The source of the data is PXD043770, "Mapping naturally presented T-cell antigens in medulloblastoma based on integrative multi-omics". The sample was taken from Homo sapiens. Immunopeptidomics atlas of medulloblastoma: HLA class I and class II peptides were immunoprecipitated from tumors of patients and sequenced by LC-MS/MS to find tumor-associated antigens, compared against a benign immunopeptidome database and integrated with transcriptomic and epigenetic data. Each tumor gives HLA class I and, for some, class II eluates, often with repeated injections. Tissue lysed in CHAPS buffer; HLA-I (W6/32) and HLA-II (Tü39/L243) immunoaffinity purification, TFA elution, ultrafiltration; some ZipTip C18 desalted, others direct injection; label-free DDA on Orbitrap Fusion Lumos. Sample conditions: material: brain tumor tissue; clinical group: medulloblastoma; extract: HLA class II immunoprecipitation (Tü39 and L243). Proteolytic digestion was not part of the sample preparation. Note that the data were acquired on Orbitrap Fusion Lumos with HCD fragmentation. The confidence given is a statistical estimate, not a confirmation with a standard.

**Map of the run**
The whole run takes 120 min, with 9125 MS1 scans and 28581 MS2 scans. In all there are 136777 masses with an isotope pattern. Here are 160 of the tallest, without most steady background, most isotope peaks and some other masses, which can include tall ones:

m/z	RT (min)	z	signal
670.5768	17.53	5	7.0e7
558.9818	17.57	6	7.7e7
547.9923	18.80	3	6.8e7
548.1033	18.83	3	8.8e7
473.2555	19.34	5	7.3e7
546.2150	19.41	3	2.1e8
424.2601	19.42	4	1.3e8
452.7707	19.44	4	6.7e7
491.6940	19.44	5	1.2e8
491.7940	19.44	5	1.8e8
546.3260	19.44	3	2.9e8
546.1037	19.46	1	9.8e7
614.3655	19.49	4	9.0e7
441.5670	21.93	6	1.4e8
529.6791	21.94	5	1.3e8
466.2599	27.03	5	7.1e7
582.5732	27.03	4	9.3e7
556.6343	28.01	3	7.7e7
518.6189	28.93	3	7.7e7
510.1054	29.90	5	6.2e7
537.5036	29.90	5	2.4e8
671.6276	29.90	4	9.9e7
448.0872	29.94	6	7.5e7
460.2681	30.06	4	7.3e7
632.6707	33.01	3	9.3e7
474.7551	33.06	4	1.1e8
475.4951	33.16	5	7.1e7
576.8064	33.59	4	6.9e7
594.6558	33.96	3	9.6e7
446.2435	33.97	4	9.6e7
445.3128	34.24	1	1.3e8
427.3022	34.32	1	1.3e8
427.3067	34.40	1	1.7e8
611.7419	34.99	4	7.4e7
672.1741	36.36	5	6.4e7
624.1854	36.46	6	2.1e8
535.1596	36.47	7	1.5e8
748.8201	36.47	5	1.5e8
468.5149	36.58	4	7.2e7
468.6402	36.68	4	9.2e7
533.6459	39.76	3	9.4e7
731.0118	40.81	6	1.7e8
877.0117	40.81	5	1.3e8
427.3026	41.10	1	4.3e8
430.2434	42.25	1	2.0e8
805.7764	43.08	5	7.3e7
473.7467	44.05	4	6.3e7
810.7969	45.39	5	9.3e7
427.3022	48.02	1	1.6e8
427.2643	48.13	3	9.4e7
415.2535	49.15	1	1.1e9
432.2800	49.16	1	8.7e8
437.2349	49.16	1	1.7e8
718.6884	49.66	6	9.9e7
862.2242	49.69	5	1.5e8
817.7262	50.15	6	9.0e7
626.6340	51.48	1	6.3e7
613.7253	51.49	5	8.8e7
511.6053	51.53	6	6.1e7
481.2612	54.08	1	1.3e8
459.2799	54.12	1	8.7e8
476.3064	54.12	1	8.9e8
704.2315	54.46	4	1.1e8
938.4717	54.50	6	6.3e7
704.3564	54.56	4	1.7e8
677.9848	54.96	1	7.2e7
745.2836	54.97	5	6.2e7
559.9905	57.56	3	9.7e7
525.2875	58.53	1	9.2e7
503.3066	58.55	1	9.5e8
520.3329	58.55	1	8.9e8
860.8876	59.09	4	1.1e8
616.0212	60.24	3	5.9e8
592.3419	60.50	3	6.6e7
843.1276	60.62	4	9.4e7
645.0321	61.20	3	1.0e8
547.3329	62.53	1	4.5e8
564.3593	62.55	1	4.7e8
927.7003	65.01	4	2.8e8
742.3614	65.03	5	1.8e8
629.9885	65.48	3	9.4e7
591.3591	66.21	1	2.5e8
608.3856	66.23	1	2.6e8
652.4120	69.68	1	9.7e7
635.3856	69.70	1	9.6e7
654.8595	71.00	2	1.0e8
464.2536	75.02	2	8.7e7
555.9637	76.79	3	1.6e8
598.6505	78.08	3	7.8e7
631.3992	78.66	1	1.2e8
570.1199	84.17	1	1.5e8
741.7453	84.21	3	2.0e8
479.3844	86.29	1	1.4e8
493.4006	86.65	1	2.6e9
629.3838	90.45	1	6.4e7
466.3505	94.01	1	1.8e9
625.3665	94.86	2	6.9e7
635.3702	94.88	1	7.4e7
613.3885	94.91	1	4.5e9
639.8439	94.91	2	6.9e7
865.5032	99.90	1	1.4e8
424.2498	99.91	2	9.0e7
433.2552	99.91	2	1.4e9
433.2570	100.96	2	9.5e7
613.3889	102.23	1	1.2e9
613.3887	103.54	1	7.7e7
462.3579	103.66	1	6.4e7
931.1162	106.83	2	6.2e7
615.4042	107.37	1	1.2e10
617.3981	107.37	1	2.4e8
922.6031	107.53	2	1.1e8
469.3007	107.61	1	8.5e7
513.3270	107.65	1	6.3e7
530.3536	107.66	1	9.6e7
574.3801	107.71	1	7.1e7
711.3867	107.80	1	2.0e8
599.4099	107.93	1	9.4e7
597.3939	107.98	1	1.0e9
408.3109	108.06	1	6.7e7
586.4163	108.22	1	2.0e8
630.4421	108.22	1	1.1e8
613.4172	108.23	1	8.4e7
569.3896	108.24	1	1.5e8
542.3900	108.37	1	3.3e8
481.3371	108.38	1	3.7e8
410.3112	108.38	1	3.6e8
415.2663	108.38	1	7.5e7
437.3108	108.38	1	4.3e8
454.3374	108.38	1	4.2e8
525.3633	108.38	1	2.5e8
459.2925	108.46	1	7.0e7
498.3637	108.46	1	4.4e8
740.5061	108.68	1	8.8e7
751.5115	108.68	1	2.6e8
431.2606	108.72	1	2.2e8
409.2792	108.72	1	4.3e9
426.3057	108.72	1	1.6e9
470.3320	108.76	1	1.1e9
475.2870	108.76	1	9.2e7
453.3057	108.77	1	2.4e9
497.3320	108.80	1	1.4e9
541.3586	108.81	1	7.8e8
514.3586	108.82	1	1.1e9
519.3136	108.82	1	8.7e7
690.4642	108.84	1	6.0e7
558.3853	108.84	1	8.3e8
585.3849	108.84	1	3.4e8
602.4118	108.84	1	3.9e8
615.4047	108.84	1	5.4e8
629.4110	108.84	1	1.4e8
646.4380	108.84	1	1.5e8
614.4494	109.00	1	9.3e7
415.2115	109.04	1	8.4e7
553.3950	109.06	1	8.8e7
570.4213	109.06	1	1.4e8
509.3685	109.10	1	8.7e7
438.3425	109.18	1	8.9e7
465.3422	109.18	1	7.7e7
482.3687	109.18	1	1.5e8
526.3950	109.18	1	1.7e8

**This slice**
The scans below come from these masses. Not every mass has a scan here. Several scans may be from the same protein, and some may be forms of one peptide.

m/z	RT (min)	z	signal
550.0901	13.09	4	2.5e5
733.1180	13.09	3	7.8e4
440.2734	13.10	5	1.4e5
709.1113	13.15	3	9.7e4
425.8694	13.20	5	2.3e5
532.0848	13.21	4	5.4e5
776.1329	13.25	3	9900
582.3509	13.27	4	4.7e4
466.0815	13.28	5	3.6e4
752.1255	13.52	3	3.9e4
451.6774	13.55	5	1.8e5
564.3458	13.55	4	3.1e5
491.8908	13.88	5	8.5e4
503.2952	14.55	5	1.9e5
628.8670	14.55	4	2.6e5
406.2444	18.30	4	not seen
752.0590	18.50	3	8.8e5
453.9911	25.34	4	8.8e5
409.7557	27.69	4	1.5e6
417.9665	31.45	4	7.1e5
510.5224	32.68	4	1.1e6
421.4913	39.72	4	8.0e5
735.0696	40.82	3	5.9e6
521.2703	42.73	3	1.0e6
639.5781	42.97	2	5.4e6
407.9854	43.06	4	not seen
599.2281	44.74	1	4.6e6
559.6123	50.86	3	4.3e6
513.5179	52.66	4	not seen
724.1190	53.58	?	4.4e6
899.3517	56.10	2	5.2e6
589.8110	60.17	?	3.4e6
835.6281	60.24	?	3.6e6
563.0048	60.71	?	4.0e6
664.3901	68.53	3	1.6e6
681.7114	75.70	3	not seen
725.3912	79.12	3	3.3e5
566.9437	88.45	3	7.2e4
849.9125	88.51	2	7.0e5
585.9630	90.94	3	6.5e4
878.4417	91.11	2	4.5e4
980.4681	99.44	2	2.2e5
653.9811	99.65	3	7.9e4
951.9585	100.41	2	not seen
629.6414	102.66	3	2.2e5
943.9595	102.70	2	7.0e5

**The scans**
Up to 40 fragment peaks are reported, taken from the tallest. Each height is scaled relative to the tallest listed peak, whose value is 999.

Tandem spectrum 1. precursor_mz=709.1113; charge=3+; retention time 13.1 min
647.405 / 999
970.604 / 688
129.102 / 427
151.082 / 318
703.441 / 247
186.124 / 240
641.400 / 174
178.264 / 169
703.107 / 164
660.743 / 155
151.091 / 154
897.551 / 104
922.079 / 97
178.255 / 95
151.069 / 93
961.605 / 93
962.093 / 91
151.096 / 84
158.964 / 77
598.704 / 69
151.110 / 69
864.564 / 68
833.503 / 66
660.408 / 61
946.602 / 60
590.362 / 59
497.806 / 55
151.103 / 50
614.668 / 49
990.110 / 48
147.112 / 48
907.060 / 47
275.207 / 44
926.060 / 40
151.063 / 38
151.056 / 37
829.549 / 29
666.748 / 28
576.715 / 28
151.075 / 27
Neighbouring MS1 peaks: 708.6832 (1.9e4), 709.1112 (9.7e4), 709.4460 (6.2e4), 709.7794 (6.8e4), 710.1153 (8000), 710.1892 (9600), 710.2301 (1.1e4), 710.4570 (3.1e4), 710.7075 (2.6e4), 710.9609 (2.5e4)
Best candidate: GKPDAAKKGVVKAEKSKKKK
Assignment confidence: highly likely
Assigned peaks: 147.112 y1, 275.207 y2, 946.602 y8, 864.564 y16^2, 922.079 y17^2, 970.604 y18^2, 647.405 y18^3, 186.124 b2, 590.362 b12^2, 926.060 b18^2, 990.110 b19^2, 129.102 y1-18, 961.605 y18-18^2, 962.093 y18-17^2, 703.107 precursor-18^3, 703.441 precursor-17^3

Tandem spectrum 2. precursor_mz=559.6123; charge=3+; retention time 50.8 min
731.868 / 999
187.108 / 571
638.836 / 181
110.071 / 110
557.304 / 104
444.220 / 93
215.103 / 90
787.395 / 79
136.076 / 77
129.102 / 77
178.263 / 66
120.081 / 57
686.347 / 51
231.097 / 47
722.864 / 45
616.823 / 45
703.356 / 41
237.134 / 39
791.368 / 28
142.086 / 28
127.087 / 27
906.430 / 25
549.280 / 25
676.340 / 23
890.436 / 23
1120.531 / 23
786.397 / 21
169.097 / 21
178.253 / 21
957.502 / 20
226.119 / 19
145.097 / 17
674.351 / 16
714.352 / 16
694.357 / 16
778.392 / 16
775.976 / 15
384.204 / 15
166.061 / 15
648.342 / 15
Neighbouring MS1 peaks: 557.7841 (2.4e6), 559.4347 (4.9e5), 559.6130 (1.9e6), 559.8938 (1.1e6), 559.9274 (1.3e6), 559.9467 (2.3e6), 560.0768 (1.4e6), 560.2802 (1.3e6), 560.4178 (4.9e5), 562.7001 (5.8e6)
Best candidate: DVGEYRAVTELGRPD
Assignment confidence: almost certain
Assigned peaks: 231.097 y2, 444.220 y4, 557.304 y5, 686.347 y6, 787.395 y7, 957.502 y9, 638.836 y11^2, 703.356 y12^2, 731.868 y13^2, 215.103 b2, 791.368 b7, 890.436 b8, 1120.531 b10, 694.357 y12-18^2, 722.864 y13-18^2, 187.108 a2, 136.076 Y immonium

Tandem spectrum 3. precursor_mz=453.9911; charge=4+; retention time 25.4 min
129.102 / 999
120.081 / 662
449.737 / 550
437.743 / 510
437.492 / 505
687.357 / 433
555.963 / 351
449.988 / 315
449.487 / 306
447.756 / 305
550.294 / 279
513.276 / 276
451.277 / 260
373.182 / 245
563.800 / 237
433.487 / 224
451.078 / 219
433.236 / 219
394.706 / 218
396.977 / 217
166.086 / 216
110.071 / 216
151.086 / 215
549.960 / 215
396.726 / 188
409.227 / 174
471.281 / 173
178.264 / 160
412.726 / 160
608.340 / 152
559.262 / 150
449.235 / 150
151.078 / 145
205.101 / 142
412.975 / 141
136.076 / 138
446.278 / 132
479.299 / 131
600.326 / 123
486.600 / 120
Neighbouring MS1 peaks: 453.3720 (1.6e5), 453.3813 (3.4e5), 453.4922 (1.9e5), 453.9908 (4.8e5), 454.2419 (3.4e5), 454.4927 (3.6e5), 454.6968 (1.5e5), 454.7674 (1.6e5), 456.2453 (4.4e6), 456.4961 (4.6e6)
Best candidate: SERWKTMSAKEKGKF
Assignment confidence: almost certain
Assigned peaks: 166.086 y1, 479.299 y4, 608.340 y5, 447.756 y8^2, 513.276 y9^2, 563.800 y10^2, 373.182 b3, 559.262 b4, 687.357 b5, 394.706 b6^2, 549.960 b14^3, 449.487 precursor-18^4, 449.737 precursor-17^4, 471.281 internal-RWK, 600.326 internal-ERWK, 120.081 F immonium, 449.988 precursor-17^4 13C, 550.294 b14^3 13C

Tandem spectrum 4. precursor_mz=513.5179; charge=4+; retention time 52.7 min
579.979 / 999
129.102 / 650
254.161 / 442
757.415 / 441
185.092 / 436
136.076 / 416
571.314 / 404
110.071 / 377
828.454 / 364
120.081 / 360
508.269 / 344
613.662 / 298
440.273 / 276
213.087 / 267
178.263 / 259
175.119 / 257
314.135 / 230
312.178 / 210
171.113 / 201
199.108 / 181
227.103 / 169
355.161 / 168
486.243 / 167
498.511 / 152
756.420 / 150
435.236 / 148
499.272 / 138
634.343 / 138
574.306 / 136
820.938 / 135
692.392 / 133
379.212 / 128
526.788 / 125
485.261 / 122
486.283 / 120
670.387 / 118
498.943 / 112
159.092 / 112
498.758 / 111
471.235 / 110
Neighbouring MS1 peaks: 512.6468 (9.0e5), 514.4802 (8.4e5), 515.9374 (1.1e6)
Best candidate: DPTPEQWKQIASVMKHR
Assignment confidence: almost certain
Assigned peaks: 175.119 y1, 312.178 y2, 440.273 y3, 571.314 y4, 670.387 y5, 757.415 y6, 379.212 y6^2, 828.454 y7, 692.392 y11^2, 756.420 y12^2, 820.938 y13^2, 579.979 y14^3, 435.236 y14^4, 613.662 y15^3, 213.087 b2, 314.135 b3, 526.788 y9-17^2, 185.092 a2, 171.113 internal-PT-28, 199.108 internal-PT, 227.103 internal-PE, 355.161 internal-PEQ, 110.071 H immonium, 159.092 W immonium

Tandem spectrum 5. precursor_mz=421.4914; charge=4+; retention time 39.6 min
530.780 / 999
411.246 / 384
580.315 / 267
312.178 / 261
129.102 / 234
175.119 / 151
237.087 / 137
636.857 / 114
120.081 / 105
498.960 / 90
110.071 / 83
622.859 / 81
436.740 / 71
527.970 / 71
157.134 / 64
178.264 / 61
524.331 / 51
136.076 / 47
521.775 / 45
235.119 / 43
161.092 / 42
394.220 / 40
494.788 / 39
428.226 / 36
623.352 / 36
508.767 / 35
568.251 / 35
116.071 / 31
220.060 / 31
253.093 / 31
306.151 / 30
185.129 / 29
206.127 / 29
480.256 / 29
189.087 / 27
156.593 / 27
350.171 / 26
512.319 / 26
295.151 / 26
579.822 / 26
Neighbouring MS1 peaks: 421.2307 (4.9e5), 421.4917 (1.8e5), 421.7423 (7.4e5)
Best candidate: TSPIRRYADVIVHR
Assignment confidence: almost certain
Assigned peaks: 175.119 y1, 312.178 y2, 156.593 y2^2, 411.246 y3, 206.127 y3^2, 524.331 y4, 498.960 y12^3, 527.970 y13^3, 189.087 b2, 530.780 b9^2, 580.315 b10^2, 636.857 b11^2, 295.151 y2-17, 394.220 y3-17, 521.775 b9-18^2, 161.092 a2, 110.071 H immonium, 136.076 Y immonium

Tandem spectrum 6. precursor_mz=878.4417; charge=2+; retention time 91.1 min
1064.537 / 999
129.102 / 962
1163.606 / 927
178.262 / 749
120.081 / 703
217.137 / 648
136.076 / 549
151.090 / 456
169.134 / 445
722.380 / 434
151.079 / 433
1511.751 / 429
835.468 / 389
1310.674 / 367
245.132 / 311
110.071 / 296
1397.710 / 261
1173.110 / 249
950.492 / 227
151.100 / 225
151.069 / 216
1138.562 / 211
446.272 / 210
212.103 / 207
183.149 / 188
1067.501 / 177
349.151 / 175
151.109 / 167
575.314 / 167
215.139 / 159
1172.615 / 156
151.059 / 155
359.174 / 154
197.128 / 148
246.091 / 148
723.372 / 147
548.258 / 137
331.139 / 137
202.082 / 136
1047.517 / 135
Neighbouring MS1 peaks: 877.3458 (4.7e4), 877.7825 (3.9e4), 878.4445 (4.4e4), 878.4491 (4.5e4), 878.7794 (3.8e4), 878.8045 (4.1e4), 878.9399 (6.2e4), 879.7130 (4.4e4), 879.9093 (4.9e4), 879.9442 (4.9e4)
Best candidate: IMNSFVNDIFERIAS
Assignment confidence: almost certain
Assigned peaks: 446.272 y4, 575.314 y5, 722.380 y6, 835.468 y7, 950.492 y8, 1064.537 y9, 1163.606 y10, 1310.674 y11, 1397.710 y12, 1511.751 y13, 245.132 b2, 359.174 b3, 1047.517 y9-17, 217.137 a2, 202.082 internal-NS, 246.091 internal-MN, 331.139 internal-NSF-18, 349.151 internal-NSF, 120.081 F immonium

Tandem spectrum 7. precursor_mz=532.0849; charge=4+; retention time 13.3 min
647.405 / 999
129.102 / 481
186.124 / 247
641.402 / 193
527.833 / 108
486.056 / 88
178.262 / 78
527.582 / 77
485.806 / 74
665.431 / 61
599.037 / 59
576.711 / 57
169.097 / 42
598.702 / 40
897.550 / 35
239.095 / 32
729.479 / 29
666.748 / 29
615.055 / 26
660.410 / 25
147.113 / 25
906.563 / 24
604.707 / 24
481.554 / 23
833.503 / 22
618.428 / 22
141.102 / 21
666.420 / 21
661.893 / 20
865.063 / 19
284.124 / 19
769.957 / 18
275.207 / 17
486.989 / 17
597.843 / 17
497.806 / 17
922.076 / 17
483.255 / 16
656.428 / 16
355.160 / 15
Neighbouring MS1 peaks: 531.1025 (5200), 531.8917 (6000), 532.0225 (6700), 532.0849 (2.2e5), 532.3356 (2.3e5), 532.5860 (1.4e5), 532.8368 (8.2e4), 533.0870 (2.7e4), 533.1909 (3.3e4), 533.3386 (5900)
The same neutral mass as scan 1, in a different charge state and at about the same time. Recurring here: that scan's b2, y1, y2, y17^2 and y18^3.
Best candidate: GKPDAAKKGVVKAEKSKKKK
Assignment confidence: highly likely
Assigned peaks: 147.113 y1, 275.207 y2, 618.428 y5, 665.431 y12^2, 729.479 y13^2, 576.711 y16^3, 922.076 y17^2, 615.055 y17^3, 647.405 y18^3, 485.806 y18^4, 186.124 b2, 660.410 b19^3, 129.102 y1-18, 656.428 y12-18^2, 169.097 b2-17, 527.582 precursor-18^4, 527.833 precursor-17^4, 284.124 internal-PDA, 355.160 internal-PDAA, 483.255 internal-PDAAK, 486.056 y18^4 13C

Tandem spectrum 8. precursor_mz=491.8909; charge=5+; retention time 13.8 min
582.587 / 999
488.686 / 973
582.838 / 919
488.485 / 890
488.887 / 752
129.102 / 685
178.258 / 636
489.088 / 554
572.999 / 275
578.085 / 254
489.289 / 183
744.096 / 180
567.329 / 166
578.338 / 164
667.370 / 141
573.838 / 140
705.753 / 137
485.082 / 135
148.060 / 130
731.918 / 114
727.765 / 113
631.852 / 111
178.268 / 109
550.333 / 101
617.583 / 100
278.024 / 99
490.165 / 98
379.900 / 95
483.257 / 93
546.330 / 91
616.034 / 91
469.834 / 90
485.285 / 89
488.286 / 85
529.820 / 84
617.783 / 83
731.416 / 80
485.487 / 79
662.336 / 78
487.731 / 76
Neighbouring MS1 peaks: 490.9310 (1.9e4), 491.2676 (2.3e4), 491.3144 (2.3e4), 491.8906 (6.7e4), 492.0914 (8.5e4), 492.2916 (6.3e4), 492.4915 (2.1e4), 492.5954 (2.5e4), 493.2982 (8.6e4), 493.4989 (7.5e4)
Best candidate: KPDAAKKGVVKAEKSKKKKEEE
Assignment confidence: highly likely
Assigned peaks: 148.060 y1, 662.336 y5, 567.329 y9^2, 631.852 y10^2, 667.370 y11^2, 731.416 y12^2, 572.999 y15^3, 705.753 y19^3, 744.096 y20^3, 483.257 b5, 489.289 b10-17^2, 488.286 precursor-18^5, 488.485 precursor-17^5, 488.686 precursor-17^5 13C, 488.887 precursor-17^5 13C2, 489.088 precursor-17^5 13C3, 731.918 y12^2 13C

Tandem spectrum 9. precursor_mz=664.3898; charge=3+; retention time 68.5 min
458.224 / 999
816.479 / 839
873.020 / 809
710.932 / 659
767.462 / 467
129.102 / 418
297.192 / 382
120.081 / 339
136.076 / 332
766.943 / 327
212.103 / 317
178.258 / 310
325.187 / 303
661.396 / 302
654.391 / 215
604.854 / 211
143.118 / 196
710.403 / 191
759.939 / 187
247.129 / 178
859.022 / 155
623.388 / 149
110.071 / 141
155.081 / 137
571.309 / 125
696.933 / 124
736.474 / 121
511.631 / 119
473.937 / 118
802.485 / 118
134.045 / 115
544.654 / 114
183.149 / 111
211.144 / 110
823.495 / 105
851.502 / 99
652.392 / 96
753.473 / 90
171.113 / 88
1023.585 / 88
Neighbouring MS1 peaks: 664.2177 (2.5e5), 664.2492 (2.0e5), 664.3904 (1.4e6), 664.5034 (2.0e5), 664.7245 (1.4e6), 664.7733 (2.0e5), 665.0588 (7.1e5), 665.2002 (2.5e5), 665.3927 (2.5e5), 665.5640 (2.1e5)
Best candidate: IPGGAKVIDATGKLVIPGGID
Assignment confidence: almost certain
Assigned peaks: 134.045 y1, 247.129 y2, 458.224 y5, 571.309 y6, 211.144 b2, 325.187 b4, 623.388 b7, 736.474 b8, 851.502 b9, 1023.585 b11, 604.854 b13^2, 661.396 b14^2, 710.932 b15^2, 873.020 b19^2, 652.392 b14-18^2, 183.149 a2, 297.192 a4, 143.118 internal-GI-28, 155.081 internal-PG, 171.113 internal-GI, 212.103 internal-PGG

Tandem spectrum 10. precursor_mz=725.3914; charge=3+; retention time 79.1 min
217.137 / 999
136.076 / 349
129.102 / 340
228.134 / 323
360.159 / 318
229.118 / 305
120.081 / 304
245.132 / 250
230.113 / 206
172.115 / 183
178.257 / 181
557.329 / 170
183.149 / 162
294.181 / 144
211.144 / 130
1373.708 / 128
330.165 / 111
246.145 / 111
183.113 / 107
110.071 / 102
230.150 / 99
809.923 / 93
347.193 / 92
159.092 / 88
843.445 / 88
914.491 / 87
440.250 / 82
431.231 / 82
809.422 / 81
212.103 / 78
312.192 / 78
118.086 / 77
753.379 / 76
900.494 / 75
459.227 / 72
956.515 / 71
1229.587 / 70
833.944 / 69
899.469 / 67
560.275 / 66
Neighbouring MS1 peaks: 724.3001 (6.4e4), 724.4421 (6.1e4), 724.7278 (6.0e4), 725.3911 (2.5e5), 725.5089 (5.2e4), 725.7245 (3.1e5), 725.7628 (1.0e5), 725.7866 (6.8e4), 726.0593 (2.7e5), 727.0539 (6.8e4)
Best candidate: MIDVTKSYYQKFLPLTQV
Assignment confidence: almost certain
Assigned peaks: 118.086 y1, 246.145 y2, 347.193 y3, 557.329 y5, 245.132 b2, 360.159 b3, 459.227 b4, 560.275 b5, 1229.587 b10, 809.422 b13^2, 914.491 b15^2, 228.134 y2-18, 229.118 y2-17, 330.165 y3-17, 217.137 a2, 431.231 a4, 183.149 internal-LP-28, 211.144 internal-LP, 212.103 internal-TQ-18, 230.113 internal-TQ, 230.150 internal-TK, 294.181 internal-PLT-18, 312.192 internal-PLT, 440.250 internal-PLTQ, 120.081 F immonium, 136.076 Y immonium, 809.923 b13^2 13C

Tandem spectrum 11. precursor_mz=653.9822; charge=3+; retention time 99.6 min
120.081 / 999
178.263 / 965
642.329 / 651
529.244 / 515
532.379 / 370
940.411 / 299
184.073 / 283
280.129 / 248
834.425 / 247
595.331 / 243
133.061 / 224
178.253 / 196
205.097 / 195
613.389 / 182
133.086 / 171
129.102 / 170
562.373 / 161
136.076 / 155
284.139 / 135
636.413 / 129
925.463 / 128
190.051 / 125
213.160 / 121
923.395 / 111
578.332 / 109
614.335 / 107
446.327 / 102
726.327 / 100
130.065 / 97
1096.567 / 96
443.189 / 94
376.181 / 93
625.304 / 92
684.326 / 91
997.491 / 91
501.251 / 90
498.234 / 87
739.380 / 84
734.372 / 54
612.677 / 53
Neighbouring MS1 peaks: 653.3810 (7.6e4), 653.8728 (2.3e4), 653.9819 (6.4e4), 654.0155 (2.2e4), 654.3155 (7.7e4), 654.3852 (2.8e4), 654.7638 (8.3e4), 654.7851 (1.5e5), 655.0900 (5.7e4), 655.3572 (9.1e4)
Best candidate: M(ox)PGNIIPWVDNNVDVFGG
Assignment confidence: highly likely
Alternatives: MP(ox)GNIIPWVDNNVDVFGG, less likely
The peaks do not settle the modification site.
Assigned peaks for the leading candidate: 133.061 y2, 280.129 y3, 529.244 b5, 642.329 b6, 739.380 b7, 925.463 b8, 578.332 b6-64, 625.304 b6-17, 501.251 a5, 614.335 a6, 443.189 internal-VDNN, 498.234 internal-PWVD, 120.081 F immonium

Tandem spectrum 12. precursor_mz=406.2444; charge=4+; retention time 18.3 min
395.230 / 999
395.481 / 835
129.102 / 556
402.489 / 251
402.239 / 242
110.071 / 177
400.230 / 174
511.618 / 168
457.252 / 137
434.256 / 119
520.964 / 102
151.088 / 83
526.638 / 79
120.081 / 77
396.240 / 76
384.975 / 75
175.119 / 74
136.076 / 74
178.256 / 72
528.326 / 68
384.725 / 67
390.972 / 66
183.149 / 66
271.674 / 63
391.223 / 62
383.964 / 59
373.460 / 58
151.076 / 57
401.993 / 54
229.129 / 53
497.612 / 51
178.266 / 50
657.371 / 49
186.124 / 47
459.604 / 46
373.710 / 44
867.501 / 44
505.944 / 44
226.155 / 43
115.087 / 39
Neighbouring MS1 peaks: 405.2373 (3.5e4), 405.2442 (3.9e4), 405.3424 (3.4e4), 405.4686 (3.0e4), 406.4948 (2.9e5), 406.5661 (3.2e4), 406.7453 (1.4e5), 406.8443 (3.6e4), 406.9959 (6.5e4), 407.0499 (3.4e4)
Best candidate: RGKDIGKPIEKGPRA
Assignment confidence: highly likely
Assigned peaks: 400.230 y4, 528.326 y5, 657.371 y6, 867.501 y8, 434.256 y8^2, 457.252 b4, 229.129 b4^2, 459.604 b13^3

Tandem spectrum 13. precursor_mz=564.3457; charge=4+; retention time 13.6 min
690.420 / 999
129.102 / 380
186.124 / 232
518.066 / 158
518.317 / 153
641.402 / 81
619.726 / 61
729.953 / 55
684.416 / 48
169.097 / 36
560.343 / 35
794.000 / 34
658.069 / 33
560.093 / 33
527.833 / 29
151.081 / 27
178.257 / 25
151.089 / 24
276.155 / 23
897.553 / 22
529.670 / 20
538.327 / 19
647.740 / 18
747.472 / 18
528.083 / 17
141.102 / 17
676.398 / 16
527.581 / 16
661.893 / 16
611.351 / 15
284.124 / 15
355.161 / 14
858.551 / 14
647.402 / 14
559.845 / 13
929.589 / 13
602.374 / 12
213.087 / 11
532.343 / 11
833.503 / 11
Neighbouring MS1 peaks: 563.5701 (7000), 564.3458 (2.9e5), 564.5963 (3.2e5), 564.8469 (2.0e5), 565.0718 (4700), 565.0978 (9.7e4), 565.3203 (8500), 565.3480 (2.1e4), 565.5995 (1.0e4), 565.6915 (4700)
Relative to scan 1, the neutral mass is about 129.04 Da heavier. Recurring here: scan 1's b2. Shifted by that mass, divided by the ion's charge: scan 1's y1 to 276.155 (y2 here), y18^3 to 690.420 (y19^3 here).
Best candidate: GKPDAAKKGVVKAEKSKKKKE
Assignment confidence: almost certain
Assigned peaks: 276.155 y2, 532.343 y4, 747.472 y6, 538.327 y9^2, 602.374 y10^2, 729.953 y13^2, 794.000 y14^2, 529.670 y14^3, 619.726 y17^3, 658.069 y18^3, 690.420 y19^3, 518.066 y19^4, 186.124 b2, 169.097 b2-17, 559.845 precursor-18^4, 560.093 precursor-17^4, 213.087 internal-PD, 284.124 internal-PDA, 355.161 internal-PDAA, 611.351 internal-PDAAKK, 518.317 y19^4 13C, 560.343 precursor-17^4 13C

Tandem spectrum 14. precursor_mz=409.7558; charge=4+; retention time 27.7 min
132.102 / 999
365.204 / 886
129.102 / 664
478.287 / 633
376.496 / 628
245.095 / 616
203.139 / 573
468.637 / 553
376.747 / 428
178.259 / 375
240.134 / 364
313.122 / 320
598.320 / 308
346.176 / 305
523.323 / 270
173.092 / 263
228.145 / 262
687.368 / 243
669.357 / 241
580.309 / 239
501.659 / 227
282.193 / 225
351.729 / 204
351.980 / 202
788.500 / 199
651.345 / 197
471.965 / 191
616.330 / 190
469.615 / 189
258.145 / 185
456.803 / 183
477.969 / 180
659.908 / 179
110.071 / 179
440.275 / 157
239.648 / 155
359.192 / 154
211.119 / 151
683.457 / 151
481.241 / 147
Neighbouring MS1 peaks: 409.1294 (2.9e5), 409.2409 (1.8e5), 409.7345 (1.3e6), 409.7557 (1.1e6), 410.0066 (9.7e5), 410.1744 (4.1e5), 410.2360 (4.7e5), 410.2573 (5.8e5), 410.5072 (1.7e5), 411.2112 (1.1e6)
Best candidate: ARHLIEKSVRKIVS
Assignment confidence: almost certain
Assigned peaks: 788.500 y7, 523.323 y9^2, 228.145 b2, 365.204 b3, 478.287 b4, 239.648 b4^2, 659.908 b11^2, 440.275 b11^3, 477.969 b12^3, 683.457 y6-18, 211.119 b2-17, 110.071 H immonium

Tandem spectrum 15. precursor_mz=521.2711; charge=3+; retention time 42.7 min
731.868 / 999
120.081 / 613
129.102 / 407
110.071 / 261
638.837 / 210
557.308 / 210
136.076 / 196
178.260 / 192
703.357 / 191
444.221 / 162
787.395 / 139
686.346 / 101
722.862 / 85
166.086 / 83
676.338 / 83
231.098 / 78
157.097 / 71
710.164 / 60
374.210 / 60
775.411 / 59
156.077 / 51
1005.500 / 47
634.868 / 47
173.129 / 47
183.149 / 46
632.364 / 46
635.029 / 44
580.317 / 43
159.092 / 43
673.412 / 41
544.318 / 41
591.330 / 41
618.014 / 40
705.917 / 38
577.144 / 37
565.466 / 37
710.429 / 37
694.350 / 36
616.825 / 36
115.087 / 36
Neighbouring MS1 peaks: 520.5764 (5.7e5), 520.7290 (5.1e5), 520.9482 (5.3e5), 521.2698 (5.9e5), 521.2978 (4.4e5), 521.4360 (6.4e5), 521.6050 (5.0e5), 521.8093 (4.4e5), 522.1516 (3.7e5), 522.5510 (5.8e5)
Compared with scan 2, this peptide measures about 115.02 Da lighter. The peaks in common include scan 2's y2, y4, y5, y6, y7, y11^2, y12^2 and y13^2. Moved by the same mass: that scan's b7 to 676.338 (b6 here), b8 to 775.411 (b7 here), b10 to 1005.500 (b9 here).
Best candidate: VGEYRAVTELGRPD
Assignment confidence: almost certain
Assigned peaks: 231.098 y2, 444.221 y4, 557.308 y5, 686.346 y6, 787.395 y7, 638.837 y11^2, 703.357 y12^2, 731.868 y13^2, 157.097 b2, 676.338 b6, 775.411 b7, 1005.500 b9, 694.350 y12-18^2, 722.862 y13-18^2, 129.102 a2, 136.076 Y immonium

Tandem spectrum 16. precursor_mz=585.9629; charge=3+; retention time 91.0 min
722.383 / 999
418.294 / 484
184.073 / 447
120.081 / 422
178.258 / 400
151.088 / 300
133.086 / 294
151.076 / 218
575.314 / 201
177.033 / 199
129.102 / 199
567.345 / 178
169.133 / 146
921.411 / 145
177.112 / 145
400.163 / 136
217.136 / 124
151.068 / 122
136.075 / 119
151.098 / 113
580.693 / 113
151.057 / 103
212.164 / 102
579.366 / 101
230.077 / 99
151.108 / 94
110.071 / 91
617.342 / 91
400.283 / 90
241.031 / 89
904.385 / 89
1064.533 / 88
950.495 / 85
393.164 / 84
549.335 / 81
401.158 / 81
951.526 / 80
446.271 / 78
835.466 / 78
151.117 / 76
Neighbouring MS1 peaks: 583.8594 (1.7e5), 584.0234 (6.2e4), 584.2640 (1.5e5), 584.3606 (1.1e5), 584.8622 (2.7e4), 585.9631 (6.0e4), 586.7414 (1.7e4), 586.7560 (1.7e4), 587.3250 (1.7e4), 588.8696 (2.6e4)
Same neutral mass as scan 6, in a different charge state and at about the same time. Shared peaks include scan 6's y4, y5, y6, y7, y8 and y9.
Best candidate: IMNSFVNDIFERIAS
Assignment confidence: highly likely
Assigned peaks: 446.271 y4, 575.314 y5, 722.383 y6, 835.466 y7, 950.495 y8, 1064.533 y9, 921.411 b8, 904.385 b8-17, 217.136 a2, 120.081 F immonium

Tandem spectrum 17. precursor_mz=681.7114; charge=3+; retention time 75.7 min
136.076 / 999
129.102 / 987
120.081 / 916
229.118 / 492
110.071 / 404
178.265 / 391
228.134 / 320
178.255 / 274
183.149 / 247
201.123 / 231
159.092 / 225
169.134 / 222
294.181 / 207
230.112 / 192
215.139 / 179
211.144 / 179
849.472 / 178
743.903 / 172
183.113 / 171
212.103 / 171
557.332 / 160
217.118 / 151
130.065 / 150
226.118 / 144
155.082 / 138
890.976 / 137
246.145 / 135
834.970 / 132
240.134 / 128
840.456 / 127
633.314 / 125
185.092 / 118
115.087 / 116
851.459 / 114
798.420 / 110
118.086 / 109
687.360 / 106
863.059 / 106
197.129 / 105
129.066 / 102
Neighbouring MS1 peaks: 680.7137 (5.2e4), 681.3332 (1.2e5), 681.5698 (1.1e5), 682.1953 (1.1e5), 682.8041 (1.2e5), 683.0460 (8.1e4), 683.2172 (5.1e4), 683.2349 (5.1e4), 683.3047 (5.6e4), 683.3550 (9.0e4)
Against scan 10, this peptide measures about 131.04 Da lighter. Shared peaks include that scan's y1 and y2. Moved by the same mass, divided by the ion's charge: scan 10's b3 to 229.118 (b2 here), b13^2 to 743.903 (b12^2 here).
Best candidate: IDVTKSYYQKFLPLTQV
Assignment confidence: highly likely
Assigned peaks: 118.086 y1, 246.145 y2, 229.118 b2, 557.332 b5, 687.360 b11^2, 743.903 b12^2, 228.134 y2-18, 849.472 y14-18^2, 840.456 b14-17^2, 890.976 b15-17^2, 201.123 a2, 120.081 F immonium, 136.076 Y immonium

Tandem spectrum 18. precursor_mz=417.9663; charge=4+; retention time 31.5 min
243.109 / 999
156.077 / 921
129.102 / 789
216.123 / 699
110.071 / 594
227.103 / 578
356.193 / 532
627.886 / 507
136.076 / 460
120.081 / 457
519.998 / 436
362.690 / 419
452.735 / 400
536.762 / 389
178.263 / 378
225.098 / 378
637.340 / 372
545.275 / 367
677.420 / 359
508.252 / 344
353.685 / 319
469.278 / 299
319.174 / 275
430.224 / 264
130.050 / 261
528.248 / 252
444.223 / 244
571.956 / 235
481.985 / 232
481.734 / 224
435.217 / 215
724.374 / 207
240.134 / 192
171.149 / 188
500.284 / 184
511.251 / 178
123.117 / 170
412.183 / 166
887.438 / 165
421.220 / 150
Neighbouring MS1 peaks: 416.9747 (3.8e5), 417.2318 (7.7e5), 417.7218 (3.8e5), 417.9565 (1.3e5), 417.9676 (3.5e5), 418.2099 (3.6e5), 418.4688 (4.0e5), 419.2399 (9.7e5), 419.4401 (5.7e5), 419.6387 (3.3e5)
Best candidate: ERTIHSYQGQIISH
Assignment confidence: almost certain
Assigned peaks: 156.077 y1, 243.109 y2, 356.193 y3, 469.278 y4, 500.284 b4, 637.340 b5, 319.174 b5^2, 724.374 b6, 362.690 b6^2, 887.438 b7, 444.223 b7^2, 508.252 b8^2, 536.762 b9^2, 225.098 y2-18, 353.685 b6-18^2, 435.217 b7-18^2, 528.248 b9-17^2, 110.071 H immonium, 136.076 Y immonium

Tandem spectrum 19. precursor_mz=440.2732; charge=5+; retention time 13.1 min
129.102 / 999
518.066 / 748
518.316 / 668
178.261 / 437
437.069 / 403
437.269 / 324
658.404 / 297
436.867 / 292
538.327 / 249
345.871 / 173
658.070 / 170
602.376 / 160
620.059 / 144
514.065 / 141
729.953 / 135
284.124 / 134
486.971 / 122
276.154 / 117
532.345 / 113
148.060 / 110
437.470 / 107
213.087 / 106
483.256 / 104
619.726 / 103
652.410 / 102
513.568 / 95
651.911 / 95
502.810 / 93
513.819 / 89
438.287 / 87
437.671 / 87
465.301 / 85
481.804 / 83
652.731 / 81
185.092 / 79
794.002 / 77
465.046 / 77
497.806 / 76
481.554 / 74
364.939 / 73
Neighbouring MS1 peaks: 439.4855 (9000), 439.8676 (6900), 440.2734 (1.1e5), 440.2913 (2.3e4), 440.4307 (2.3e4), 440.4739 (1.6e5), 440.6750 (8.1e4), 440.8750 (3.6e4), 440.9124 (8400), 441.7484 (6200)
Relative to scan 13, the neutral mass is about 57.02 Da lighter. Recurring here: scan 13's y2, y4, y9^2, y10^2, y13^2, y14^2, y17^3 and y18^3.
Best candidate: KPDAAKKGVVKAEKSKKKKE
Assignment confidence: almost certain
Assigned peaks: 148.060 y1, 276.154 y2, 532.345 y4, 438.287 y7^2, 502.810 y8^2, 538.327 y9^2, 602.376 y10^2, 651.911 y11^2, 729.953 y13^2, 486.971 y13^3, 794.002 y14^2, 619.726 y17^3, 658.070 y18^3, 483.256 b5, 497.806 b10^2, 436.867 precursor-17^5, 284.124 internal-PDA, 437.069 precursor-17^5 13C, 437.269 precursor-17^5 13C2, 437.470 precursor-17^5 13C3, 620.059 y17^3 13C, 652.410 y11^2 13C, 658.404 y18^3 13C

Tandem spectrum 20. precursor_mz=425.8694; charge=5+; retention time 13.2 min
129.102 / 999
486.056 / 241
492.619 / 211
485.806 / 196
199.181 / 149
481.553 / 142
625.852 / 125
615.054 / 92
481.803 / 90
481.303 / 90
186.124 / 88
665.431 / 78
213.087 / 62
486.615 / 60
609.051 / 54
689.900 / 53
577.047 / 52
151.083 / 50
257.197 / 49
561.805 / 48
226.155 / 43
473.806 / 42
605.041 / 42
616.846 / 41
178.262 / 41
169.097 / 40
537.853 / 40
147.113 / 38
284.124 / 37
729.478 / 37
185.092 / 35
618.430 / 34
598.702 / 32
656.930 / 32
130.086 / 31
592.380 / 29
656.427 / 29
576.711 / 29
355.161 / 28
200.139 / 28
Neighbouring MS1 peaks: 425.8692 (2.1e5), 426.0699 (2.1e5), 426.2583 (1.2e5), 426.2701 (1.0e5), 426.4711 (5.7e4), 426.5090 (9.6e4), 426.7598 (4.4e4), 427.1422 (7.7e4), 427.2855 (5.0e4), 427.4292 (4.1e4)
The same neutral mass as scan 7, at another charge and at about the same time. Recurring here: that scan's b2, y1, y5, y12^2, y13^2, y16^3 and y17^3.
Best candidate: GKPDAAKKGVVKAEKSKKKK
Assignment confidence: highly likely
Assigned peaks: 147.113 y1, 618.430 y5, 473.806 y8^2, 537.853 y9^2, 665.431 y12^2, 729.478 y13^2, 576.711 y16^3, 615.054 y17^3, 186.124 b2, 129.102 y1-18, 130.086 y1-17, 257.197 y2-18, 656.427 y12-18^2, 169.097 b2-17, 577.047 y16^3 13C, 656.930 y12-18^2 13C

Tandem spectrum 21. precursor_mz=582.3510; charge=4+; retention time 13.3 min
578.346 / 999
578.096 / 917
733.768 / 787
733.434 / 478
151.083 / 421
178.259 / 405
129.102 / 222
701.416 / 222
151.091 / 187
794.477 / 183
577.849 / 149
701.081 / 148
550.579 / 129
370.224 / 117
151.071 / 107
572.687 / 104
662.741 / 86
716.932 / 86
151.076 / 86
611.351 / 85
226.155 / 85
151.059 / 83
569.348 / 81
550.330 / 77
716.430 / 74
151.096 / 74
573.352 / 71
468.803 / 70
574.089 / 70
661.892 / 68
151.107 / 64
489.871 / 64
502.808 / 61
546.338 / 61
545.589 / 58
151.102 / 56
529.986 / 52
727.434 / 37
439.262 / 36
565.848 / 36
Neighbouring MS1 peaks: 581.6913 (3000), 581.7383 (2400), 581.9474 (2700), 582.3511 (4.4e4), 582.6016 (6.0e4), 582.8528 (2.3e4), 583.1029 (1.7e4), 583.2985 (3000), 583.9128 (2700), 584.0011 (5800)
Relative to scan 8, this peptide measures about 129.04 Da lighter. Moved by the same mass, divided by the ion's charge: that scan's y9^2 to 502.808 (y8^2 here), y15^3 to 529.986 (y14^3 here), y19^3 to 662.741 (y18^3 here), y20^3 to 701.081 (y19^3 here).
Best candidate: KPDAAKKGVVKAEKSKKKKEE
Assignment confidence: highly likely
Assigned peaks: 502.808 y8^2, 716.430 y12^2, 794.477 y14^2, 529.986 y14^3, 572.687 y15^3, 662.741 y18^3, 701.081 y19^3, 733.434 y20^3, 550.330 y20^4, 226.155 b2, 611.351 b6, 370.224 b7^2, 661.892 b13^2, 439.262 b9-18^2, 716.932 b14-18^2, 577.849 precursor-18^4, 578.096 precursor-17^4, 550.579 y20^4 13C, 578.346 precursor-17^4 13C, 701.416 y19^3 13C, 733.768 y20^3 13C

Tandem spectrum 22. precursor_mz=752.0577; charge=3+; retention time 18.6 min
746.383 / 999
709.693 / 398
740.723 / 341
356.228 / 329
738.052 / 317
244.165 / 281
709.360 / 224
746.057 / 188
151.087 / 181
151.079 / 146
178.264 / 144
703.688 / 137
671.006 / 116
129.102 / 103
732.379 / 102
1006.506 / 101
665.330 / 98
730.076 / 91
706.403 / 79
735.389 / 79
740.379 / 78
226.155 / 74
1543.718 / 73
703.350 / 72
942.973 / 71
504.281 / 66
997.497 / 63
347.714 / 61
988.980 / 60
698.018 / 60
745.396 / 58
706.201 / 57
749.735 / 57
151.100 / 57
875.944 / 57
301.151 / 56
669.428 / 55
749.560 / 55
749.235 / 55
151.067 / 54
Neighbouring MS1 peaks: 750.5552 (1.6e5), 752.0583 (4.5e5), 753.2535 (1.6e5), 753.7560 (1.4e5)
Best candidate: unknown

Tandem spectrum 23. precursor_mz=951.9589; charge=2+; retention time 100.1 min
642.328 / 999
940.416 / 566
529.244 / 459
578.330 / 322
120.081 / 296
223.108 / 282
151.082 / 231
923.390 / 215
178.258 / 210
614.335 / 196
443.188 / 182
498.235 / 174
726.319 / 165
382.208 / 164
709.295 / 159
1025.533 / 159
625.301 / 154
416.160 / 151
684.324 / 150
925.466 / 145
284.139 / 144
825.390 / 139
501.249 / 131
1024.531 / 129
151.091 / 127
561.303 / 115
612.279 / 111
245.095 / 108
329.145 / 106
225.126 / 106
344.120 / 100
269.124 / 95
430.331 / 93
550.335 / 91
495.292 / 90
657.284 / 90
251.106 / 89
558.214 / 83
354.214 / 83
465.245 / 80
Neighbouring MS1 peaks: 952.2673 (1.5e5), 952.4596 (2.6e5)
Against scan 11, the neutral mass is about 57.02 Da lighter. The peaks in common include scan 11's b5, b6 and b8. Shifted by that mass: that scan's y3 to 223.108 (y2 here).
Best candidate: M(ox)PGNIIPWVDNNVDVFG
Assignment confidence: highly likely
Assigned peaks: 223.108 y2, 245.095 b2, 416.160 b4, 529.244 b5, 642.328 b6, 925.466 b8, 1024.531 b9, 465.245 b5-64, 578.330 b6-64, 625.301 b6-17, 501.249 a5, 614.335 a6, 269.124 internal-PGN, 329.145 internal-VDN, 344.120 internal-DNN, 382.208 internal-PGNI, 443.188 internal-VDNN, 495.292 internal-PGNII, 498.235 internal-PWVD, 612.279 internal-PWVDN, 726.319 internal-PWVDNN, 120.081 F immonium, 1025.533 b9 13C

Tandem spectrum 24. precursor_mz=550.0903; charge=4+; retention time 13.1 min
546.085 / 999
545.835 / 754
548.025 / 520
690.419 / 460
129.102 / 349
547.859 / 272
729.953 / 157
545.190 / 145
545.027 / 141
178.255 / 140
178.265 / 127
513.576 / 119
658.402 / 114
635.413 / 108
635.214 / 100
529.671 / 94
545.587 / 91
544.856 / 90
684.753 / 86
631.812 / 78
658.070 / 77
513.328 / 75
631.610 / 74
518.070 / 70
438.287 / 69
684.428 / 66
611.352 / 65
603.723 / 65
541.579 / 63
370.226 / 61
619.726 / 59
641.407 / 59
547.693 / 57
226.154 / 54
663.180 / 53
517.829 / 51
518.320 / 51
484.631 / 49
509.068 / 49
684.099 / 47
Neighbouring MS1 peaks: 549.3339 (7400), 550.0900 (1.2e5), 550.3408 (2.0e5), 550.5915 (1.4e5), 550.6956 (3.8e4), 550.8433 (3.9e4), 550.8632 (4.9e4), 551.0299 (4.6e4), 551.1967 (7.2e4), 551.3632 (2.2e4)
The same neutral mass as scan 19, in a different charge state and at about the same time. The peaks in common include that scan's y7^2, y13^2, y17^3 and y18^3.
Best candidate: KPDAAKKGVVKAEKSKKKKE
Assignment confidence: highly likely
Assigned peaks: 438.287 y7^2, 729.953 y13^2, 529.671 y14^3, 619.726 y17^3, 658.070 y18^3, 690.419 y19^3, 518.070 y19^4, 226.154 b2, 611.352 b6, 370.226 b7^2, 641.407 b18^3, 684.099 b19^3, 545.587 precursor-18^4, 545.835 precursor-17^4, 518.320 y19^4 13C, 546.085 precursor-17^4 13C, 658.402 y18^3 13C, 684.428 b19^3 13C

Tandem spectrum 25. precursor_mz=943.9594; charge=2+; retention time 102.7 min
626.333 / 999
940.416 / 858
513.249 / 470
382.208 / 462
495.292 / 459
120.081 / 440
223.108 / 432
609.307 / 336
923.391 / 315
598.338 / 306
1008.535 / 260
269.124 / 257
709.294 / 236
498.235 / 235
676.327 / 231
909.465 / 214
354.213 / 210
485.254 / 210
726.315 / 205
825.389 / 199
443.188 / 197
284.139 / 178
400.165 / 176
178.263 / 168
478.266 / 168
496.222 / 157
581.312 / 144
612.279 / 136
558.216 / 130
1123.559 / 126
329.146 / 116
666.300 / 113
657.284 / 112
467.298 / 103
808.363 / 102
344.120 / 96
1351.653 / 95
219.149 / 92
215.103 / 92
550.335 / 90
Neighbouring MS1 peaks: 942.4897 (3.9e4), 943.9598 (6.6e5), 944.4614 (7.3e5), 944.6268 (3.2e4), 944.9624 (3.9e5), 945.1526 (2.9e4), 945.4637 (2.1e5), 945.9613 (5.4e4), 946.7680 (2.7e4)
Relative to scan 23, the neutral mass is about 16.00 Da lighter. The peaks in common include scan 23's y2. Shifted by that mass: scan 23's b4 to 400.165, b5 to 513.249, b6 to 626.333, b8 to 909.465, b9 to 1008.535.
Best candidate: MPGNIIPWVDNNVDVFG
Assignment confidence: almost certain
Assigned peaks: 223.108 y2, 400.165 b4, 513.249 b5, 626.333 b6, 909.465 b8, 1008.535 b9, 1123.559 b10, 1351.653 b12, 496.222 b5-17, 609.307 b6-17, 485.254 a5, 598.338 a6, 269.124 internal-PGN, 329.146 internal-VDN, 344.120 internal-DNN, 382.208 internal-PGNI, 443.188 internal-VDNN, 495.292 internal-PGNII, 498.235 internal-PWVD, 612.279 internal-PWVDN, 120.081 F immonium

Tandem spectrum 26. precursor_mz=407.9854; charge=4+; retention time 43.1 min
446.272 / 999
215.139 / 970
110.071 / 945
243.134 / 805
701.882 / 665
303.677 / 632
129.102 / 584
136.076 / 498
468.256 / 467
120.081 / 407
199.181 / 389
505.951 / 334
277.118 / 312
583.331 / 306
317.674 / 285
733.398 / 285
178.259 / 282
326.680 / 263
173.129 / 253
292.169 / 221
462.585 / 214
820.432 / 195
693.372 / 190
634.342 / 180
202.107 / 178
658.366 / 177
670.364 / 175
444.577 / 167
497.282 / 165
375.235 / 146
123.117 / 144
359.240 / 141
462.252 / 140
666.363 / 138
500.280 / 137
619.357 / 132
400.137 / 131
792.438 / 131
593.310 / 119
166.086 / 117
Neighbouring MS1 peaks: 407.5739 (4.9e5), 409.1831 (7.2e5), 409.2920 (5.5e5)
Best candidate: IISIRVYNSHSLRA
Assignment confidence: almost certain
Assigned peaks: 359.240 y3, 446.272 y4, 583.331 y5, 292.169 y5^2, 670.364 y6, 658.366 y11^2, 701.882 y12^2, 468.256 y12^3, 505.951 y13^3, 326.680 y6-18^2, 593.310 y10-17^2, 693.372 y12-17^2, 199.181 a2, 110.071 H immonium, 136.076 Y immonium

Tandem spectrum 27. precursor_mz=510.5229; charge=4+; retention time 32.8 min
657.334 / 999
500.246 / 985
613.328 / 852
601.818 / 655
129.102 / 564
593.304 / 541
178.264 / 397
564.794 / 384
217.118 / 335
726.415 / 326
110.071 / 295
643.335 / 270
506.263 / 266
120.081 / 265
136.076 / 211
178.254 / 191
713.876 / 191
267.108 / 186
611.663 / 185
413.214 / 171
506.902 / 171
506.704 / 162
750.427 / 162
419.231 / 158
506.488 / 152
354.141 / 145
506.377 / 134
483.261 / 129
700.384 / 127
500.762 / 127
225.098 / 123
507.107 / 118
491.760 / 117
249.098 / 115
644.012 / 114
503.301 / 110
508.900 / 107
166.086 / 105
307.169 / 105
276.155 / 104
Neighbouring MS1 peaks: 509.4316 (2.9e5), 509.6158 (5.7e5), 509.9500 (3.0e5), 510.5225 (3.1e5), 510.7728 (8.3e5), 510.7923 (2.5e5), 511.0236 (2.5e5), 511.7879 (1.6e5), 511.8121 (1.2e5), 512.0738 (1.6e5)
Best candidate: LERTIHSYQGQIISHEK
Assignment confidence: almost certain
Assigned peaks: 276.155 y2, 413.214 y3, 500.246 y4, 613.328 y5, 307.169 y5^2, 726.415 y6, 750.427 b6, 419.231 b7^2, 500.762 b8^2, 564.794 b9^2, 593.304 b10^2, 657.334 b11^2, 713.876 b12^2, 129.102 y1-18, 483.261 b4-17, 491.760 b8-18^2, 506.263 precursor-17^4, 225.098 internal-HS, 249.098 internal-HE-18, 267.108 internal-HE, 354.141 internal-SHE, 110.071 H immonium, 136.076 Y immonium

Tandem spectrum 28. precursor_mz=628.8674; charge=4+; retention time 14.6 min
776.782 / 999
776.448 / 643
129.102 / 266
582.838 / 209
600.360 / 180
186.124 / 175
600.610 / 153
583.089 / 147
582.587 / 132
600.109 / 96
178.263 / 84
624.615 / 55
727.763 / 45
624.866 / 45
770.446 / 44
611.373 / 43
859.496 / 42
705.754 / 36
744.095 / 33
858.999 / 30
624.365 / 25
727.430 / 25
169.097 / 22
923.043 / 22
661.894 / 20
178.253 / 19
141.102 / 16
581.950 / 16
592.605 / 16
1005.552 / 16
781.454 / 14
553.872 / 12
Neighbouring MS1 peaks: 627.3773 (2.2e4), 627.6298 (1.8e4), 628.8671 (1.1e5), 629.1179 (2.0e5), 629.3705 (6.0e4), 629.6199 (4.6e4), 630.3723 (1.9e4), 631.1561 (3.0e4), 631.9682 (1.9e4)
Against scan 13, the neutral mass is about 258.09 Da heavier. The peaks in common include scan 13's b2. Shifted by that mass, divided by the ion's charge: scan 13's y6 to 1005.552 (y8 here), y13^2 to 858.999 (y15^2 here), y14^2 to 923.043 (y16^2 here), y17^3 to 705.754 (y19^3 here), y18^3 to 744.095 (y20^3 here).
Best candidate: GKPDAAKKGVVKAEKSKKKKEEE
Assignment confidence: highly likely
Assigned peaks: 1005.552 y8, 858.999 y15^2, 923.043 y16^2, 705.754 y19^3, 744.095 y20^3, 776.448 y21^3, 582.587 y21^4, 186.124 b2, 169.097 b2-17, 624.365 precursor-18^4, 624.615 precursor-17^4, 582.838 y21^4 13C, 583.089 y21^4 13C2, 624.866 precursor-17^4 13C, 776.782 y21^3 13C, 859.496 y15^2 13C

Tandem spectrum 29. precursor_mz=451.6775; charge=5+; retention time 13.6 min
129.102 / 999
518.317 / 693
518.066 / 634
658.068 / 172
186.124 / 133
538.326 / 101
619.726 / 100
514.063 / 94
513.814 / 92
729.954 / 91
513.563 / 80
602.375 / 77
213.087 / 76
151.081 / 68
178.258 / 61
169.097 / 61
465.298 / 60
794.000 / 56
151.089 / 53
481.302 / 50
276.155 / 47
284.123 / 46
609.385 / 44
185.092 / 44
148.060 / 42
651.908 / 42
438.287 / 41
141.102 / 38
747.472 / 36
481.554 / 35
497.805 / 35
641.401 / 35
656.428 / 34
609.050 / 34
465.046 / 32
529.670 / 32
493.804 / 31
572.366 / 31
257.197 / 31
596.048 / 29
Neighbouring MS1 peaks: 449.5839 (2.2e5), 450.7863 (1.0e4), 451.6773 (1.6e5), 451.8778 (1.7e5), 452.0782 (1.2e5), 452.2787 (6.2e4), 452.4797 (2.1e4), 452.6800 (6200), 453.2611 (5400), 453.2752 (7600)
The same neutral mass as scan 13, in a different charge state and at about the same time. The peaks in common include that scan's y6, y9^2, y10^2, y13^2, y14^2, y14^3, y17^3 and y18^3.
Best candidate: GKPDAAKKGVVKAEKSKKKKE
Assignment confidence: almost certain
Assigned peaks: 148.060 y1, 276.155 y2, 747.472 y6, 438.287 y7^2, 538.326 y9^2, 602.375 y10^2, 651.908 y11^2, 729.954 y13^2, 794.000 y14^2, 529.670 y14^3, 572.366 y15^3, 596.048 y16^3, 619.726 y17^3, 658.068 y18^3, 186.124 b2, 493.804 y8-18^2, 169.097 b2-17, 284.123 internal-PDA

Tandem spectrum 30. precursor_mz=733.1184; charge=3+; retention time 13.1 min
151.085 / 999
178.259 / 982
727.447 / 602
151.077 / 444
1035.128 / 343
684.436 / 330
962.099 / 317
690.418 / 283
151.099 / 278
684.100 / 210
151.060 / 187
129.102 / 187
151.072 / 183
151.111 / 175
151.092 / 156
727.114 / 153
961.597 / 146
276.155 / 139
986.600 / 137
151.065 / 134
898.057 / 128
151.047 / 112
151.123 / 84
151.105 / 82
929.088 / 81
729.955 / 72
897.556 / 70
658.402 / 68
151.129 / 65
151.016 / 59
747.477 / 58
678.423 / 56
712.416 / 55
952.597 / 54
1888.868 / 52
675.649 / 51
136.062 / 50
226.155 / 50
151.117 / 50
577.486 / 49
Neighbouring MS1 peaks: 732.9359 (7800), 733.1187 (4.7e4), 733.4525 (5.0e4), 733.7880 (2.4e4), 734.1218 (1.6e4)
Same neutral mass as scan 24, in a different charge state and at about the same time. The peaks in common include scan 24's b2, y13^2 and y19^3.
Best candidate: KPDAAKKGVVKAEKSKKKKE
Assignment confidence: highly likely
Assigned peaks: 276.155 y2, 747.477 y6, 729.955 y13^2, 929.088 y17^2, 986.600 y18^2, 1035.128 y19^2, 690.418 y19^3, 226.155 b2, 897.556 b17^2, 961.597 b18^2, 952.597 b18-18^2, 727.114 precursor-18^3, 727.447 precursor-17^3, 898.057 b17^2 13C, 962.099 b18^2 13C

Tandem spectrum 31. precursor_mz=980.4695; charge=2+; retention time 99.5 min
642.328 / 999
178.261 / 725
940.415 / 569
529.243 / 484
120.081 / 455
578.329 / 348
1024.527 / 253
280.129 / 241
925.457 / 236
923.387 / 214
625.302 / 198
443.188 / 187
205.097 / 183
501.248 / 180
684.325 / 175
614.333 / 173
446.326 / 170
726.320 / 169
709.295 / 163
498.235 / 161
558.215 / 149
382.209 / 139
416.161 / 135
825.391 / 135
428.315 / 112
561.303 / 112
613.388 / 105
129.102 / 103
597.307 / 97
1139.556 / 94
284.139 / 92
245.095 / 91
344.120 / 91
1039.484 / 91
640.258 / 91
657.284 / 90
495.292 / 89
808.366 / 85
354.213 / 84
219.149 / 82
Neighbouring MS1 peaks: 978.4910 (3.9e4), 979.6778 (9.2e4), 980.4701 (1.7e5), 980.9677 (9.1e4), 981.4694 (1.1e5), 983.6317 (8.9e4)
Same neutral mass as scan 11, in a different charge state and at about the same time. Recurring here: that scan's b5, b6, b8 and y3.
Best candidate: M(ox)PGNIIPWVDNNVDVFGG
Assignment confidence: highly likely
Assigned peaks: 280.129 y3, 245.095 b2, 416.161 b4, 529.243 b5, 642.328 b6, 925.457 b8, 1024.527 b9, 1139.556 b10, 578.329 b6-64, 625.302 b6-17, 501.248 a5, 614.333 a6, 344.120 internal-DNN, 382.209 internal-PGNI, 443.188 internal-VDNN, 495.292 internal-PGNII, 498.235 internal-PWVD, 726.320 internal-PWVDNN, 120.081 F immonium

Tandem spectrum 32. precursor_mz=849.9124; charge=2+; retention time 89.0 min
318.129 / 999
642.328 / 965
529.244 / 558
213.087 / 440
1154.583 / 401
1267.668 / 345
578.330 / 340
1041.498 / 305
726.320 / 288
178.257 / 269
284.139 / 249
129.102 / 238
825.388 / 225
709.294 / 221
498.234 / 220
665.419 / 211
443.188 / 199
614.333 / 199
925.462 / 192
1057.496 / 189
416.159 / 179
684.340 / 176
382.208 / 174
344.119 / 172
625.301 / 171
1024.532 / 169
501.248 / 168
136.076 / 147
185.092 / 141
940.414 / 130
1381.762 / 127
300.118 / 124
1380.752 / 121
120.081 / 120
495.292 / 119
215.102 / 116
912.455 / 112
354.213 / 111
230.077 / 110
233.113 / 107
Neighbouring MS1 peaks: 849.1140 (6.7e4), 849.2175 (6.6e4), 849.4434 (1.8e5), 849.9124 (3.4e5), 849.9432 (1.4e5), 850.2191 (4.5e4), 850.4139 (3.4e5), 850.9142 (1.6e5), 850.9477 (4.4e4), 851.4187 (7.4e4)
Against scan 23, this peptide measures about 204.09 Da lighter. The peaks in common include that scan's b4, b5, b6, b8 and b9.
Best candidate: M(ox)PGNIIPWVDNNVDV
Assignment confidence: highly likely
Assigned peaks: 233.113 y2, 1057.496 y9, 416.159 b4, 529.244 b5, 642.328 b6, 925.462 b8, 1024.532 b9, 215.102 y2-18, 578.330 b6-64, 625.301 b6-17, 501.248 a5, 614.333 a6, 344.119 internal-DNN, 382.208 internal-PGNI, 443.188 internal-VDNN, 495.292 internal-PGNII, 498.234 internal-PWVD, 726.320 internal-PWVDNN

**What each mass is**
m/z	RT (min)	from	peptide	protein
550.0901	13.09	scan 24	KPDAAKKGVVKAEKSKKKKE	HMGB1
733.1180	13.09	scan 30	KPDAAKKGVVKAEKSKKKKE	HMGB1
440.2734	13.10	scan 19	KPDAAKKGVVKAEKSKKKKE	HMGB1
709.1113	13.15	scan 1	GKPDAAKKGVVKAEKSKKKK	HMGB1
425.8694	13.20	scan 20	GKPDAAKKGVVKAEKSKKKK	HMGB1
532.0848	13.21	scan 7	GKPDAAKKGVVKAEKSKKKK	HMGB1
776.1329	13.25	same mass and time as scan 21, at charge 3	KPDAAKKGVVKAEKSKKKKEE	HMGB1
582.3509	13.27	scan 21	KPDAAKKGVVKAEKSKKKKEE	HMGB1
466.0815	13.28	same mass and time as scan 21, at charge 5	KPDAAKKGVVKAEKSKKKKEE	HMGB1
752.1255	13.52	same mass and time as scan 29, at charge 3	GKPDAAKKGVVKAEKSKKKKE	HMGB1
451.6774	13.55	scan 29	GKPDAAKKGVVKAEKSKKKKE	HMGB1
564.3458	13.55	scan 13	GKPDAAKKGVVKAEKSKKKKE	HMGB1
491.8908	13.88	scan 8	KPDAAKKGVVKAEKSKKKKEEE	HMGB1
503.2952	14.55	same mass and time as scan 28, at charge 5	GKPDAAKKGVVKAEKSKKKKEEE	HMGB1
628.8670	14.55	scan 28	GKPDAAKKGVVKAEKSKKKKEEE	HMGB1
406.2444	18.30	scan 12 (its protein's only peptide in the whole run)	RGKDIGKPIEKGPRA	EDF1 (rests on one peptide)
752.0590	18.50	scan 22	no label	-
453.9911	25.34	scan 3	SERWKTMSAKEKGKF	HMGB1 (or a close relative)
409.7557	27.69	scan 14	ARHLIEKSVRKIVS	LGMN
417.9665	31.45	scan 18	ERTIHSYQGQIISH	MIA2
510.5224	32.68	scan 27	LERTIHSYQGQIISHEK	MIA2
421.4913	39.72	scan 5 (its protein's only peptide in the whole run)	TSPIRRYADVIVHR	DIS3 (rests on one peptide)
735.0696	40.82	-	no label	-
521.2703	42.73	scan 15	VGEYRAVTELGRPD	HLA-DRB5
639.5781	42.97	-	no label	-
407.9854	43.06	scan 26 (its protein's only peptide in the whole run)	IISIRVYNSHSLRA	MYOF (rests on one peptide)
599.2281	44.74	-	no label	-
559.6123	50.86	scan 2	DVGEYRAVTELGRPD	HLA-DRB5
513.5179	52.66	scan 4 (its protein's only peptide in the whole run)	DPTPEQWKQIASVMKHR	GOT1 (rests on one peptide)
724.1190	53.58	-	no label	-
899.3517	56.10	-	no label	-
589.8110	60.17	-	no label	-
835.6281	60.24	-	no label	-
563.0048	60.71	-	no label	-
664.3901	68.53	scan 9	IPGGAKVIDATGKLVIPGGID	DPYSL5
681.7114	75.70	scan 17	IDVTKSYYQKFLPLTQV	DCTN5
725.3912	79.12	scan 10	MIDVTKSYYQKFLPLTQV	DCTN5
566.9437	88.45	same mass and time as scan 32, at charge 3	M(ox)PGNIIPWVDNNVDV	NPTX2
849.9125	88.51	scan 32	M(ox)PGNIIPWVDNNVDV	NPTX2
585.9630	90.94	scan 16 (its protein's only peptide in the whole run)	IMNSFVNDIFERIAS	H2BC13 (or a close relative) (rests on one peptide)
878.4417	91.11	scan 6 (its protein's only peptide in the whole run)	IMNSFVNDIFERIAS	H2BC13 (or a close relative) (rests on one peptide)
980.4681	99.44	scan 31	M(ox)PGNIIPWVDNNVDVFGG	NPTX2
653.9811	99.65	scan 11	M(ox)PGNIIPWVDNNVDVFGG (site uncertain)	NPTX2
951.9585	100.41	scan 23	M(ox)PGNIIPWVDNNVDVFG	NPTX2
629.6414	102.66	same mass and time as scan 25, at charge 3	MPGNIIPWVDNNVDVFG	NPTX2
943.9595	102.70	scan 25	MPGNIIPWVDNNVDVFG	NPTX2

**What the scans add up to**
- Scans 1, 3, 7, 8, 13, 19, 20, 21, 24, 28, 29 and 30: 7 peptides of High mobility group protein B1 (HMGB1, P09429). These scans cover residues 46-60 and 166-188 of its 215 residues. 1 of the peptides could also come from a close relative.
- Scans 2 and 15: 2 peptides of HLA class II histocompatibility antigen, DR beta 5 chain (HLA-DRB5, Q30154). These scans cover residues 72-86 of its 266 residues.
- Scans 10 and 17: 2 peptides of Dynactin subunit 5 (DCTN5, Q9BTE1). These scans cover residues 165-182 of its 182 residues.
- Scans 11, 23, 25, 31 and 32: 3 peptides of Neuronal pentraxin-2 (NPTX2, P47972). These scans cover residues 398-415 of its 431 residues.
- Scans 18 and 27: 2 peptides of Melanoma inhibitory activity protein 2 (MIA2, Q96PC5). These scans cover residues 1050-1066 of its 1412 residues.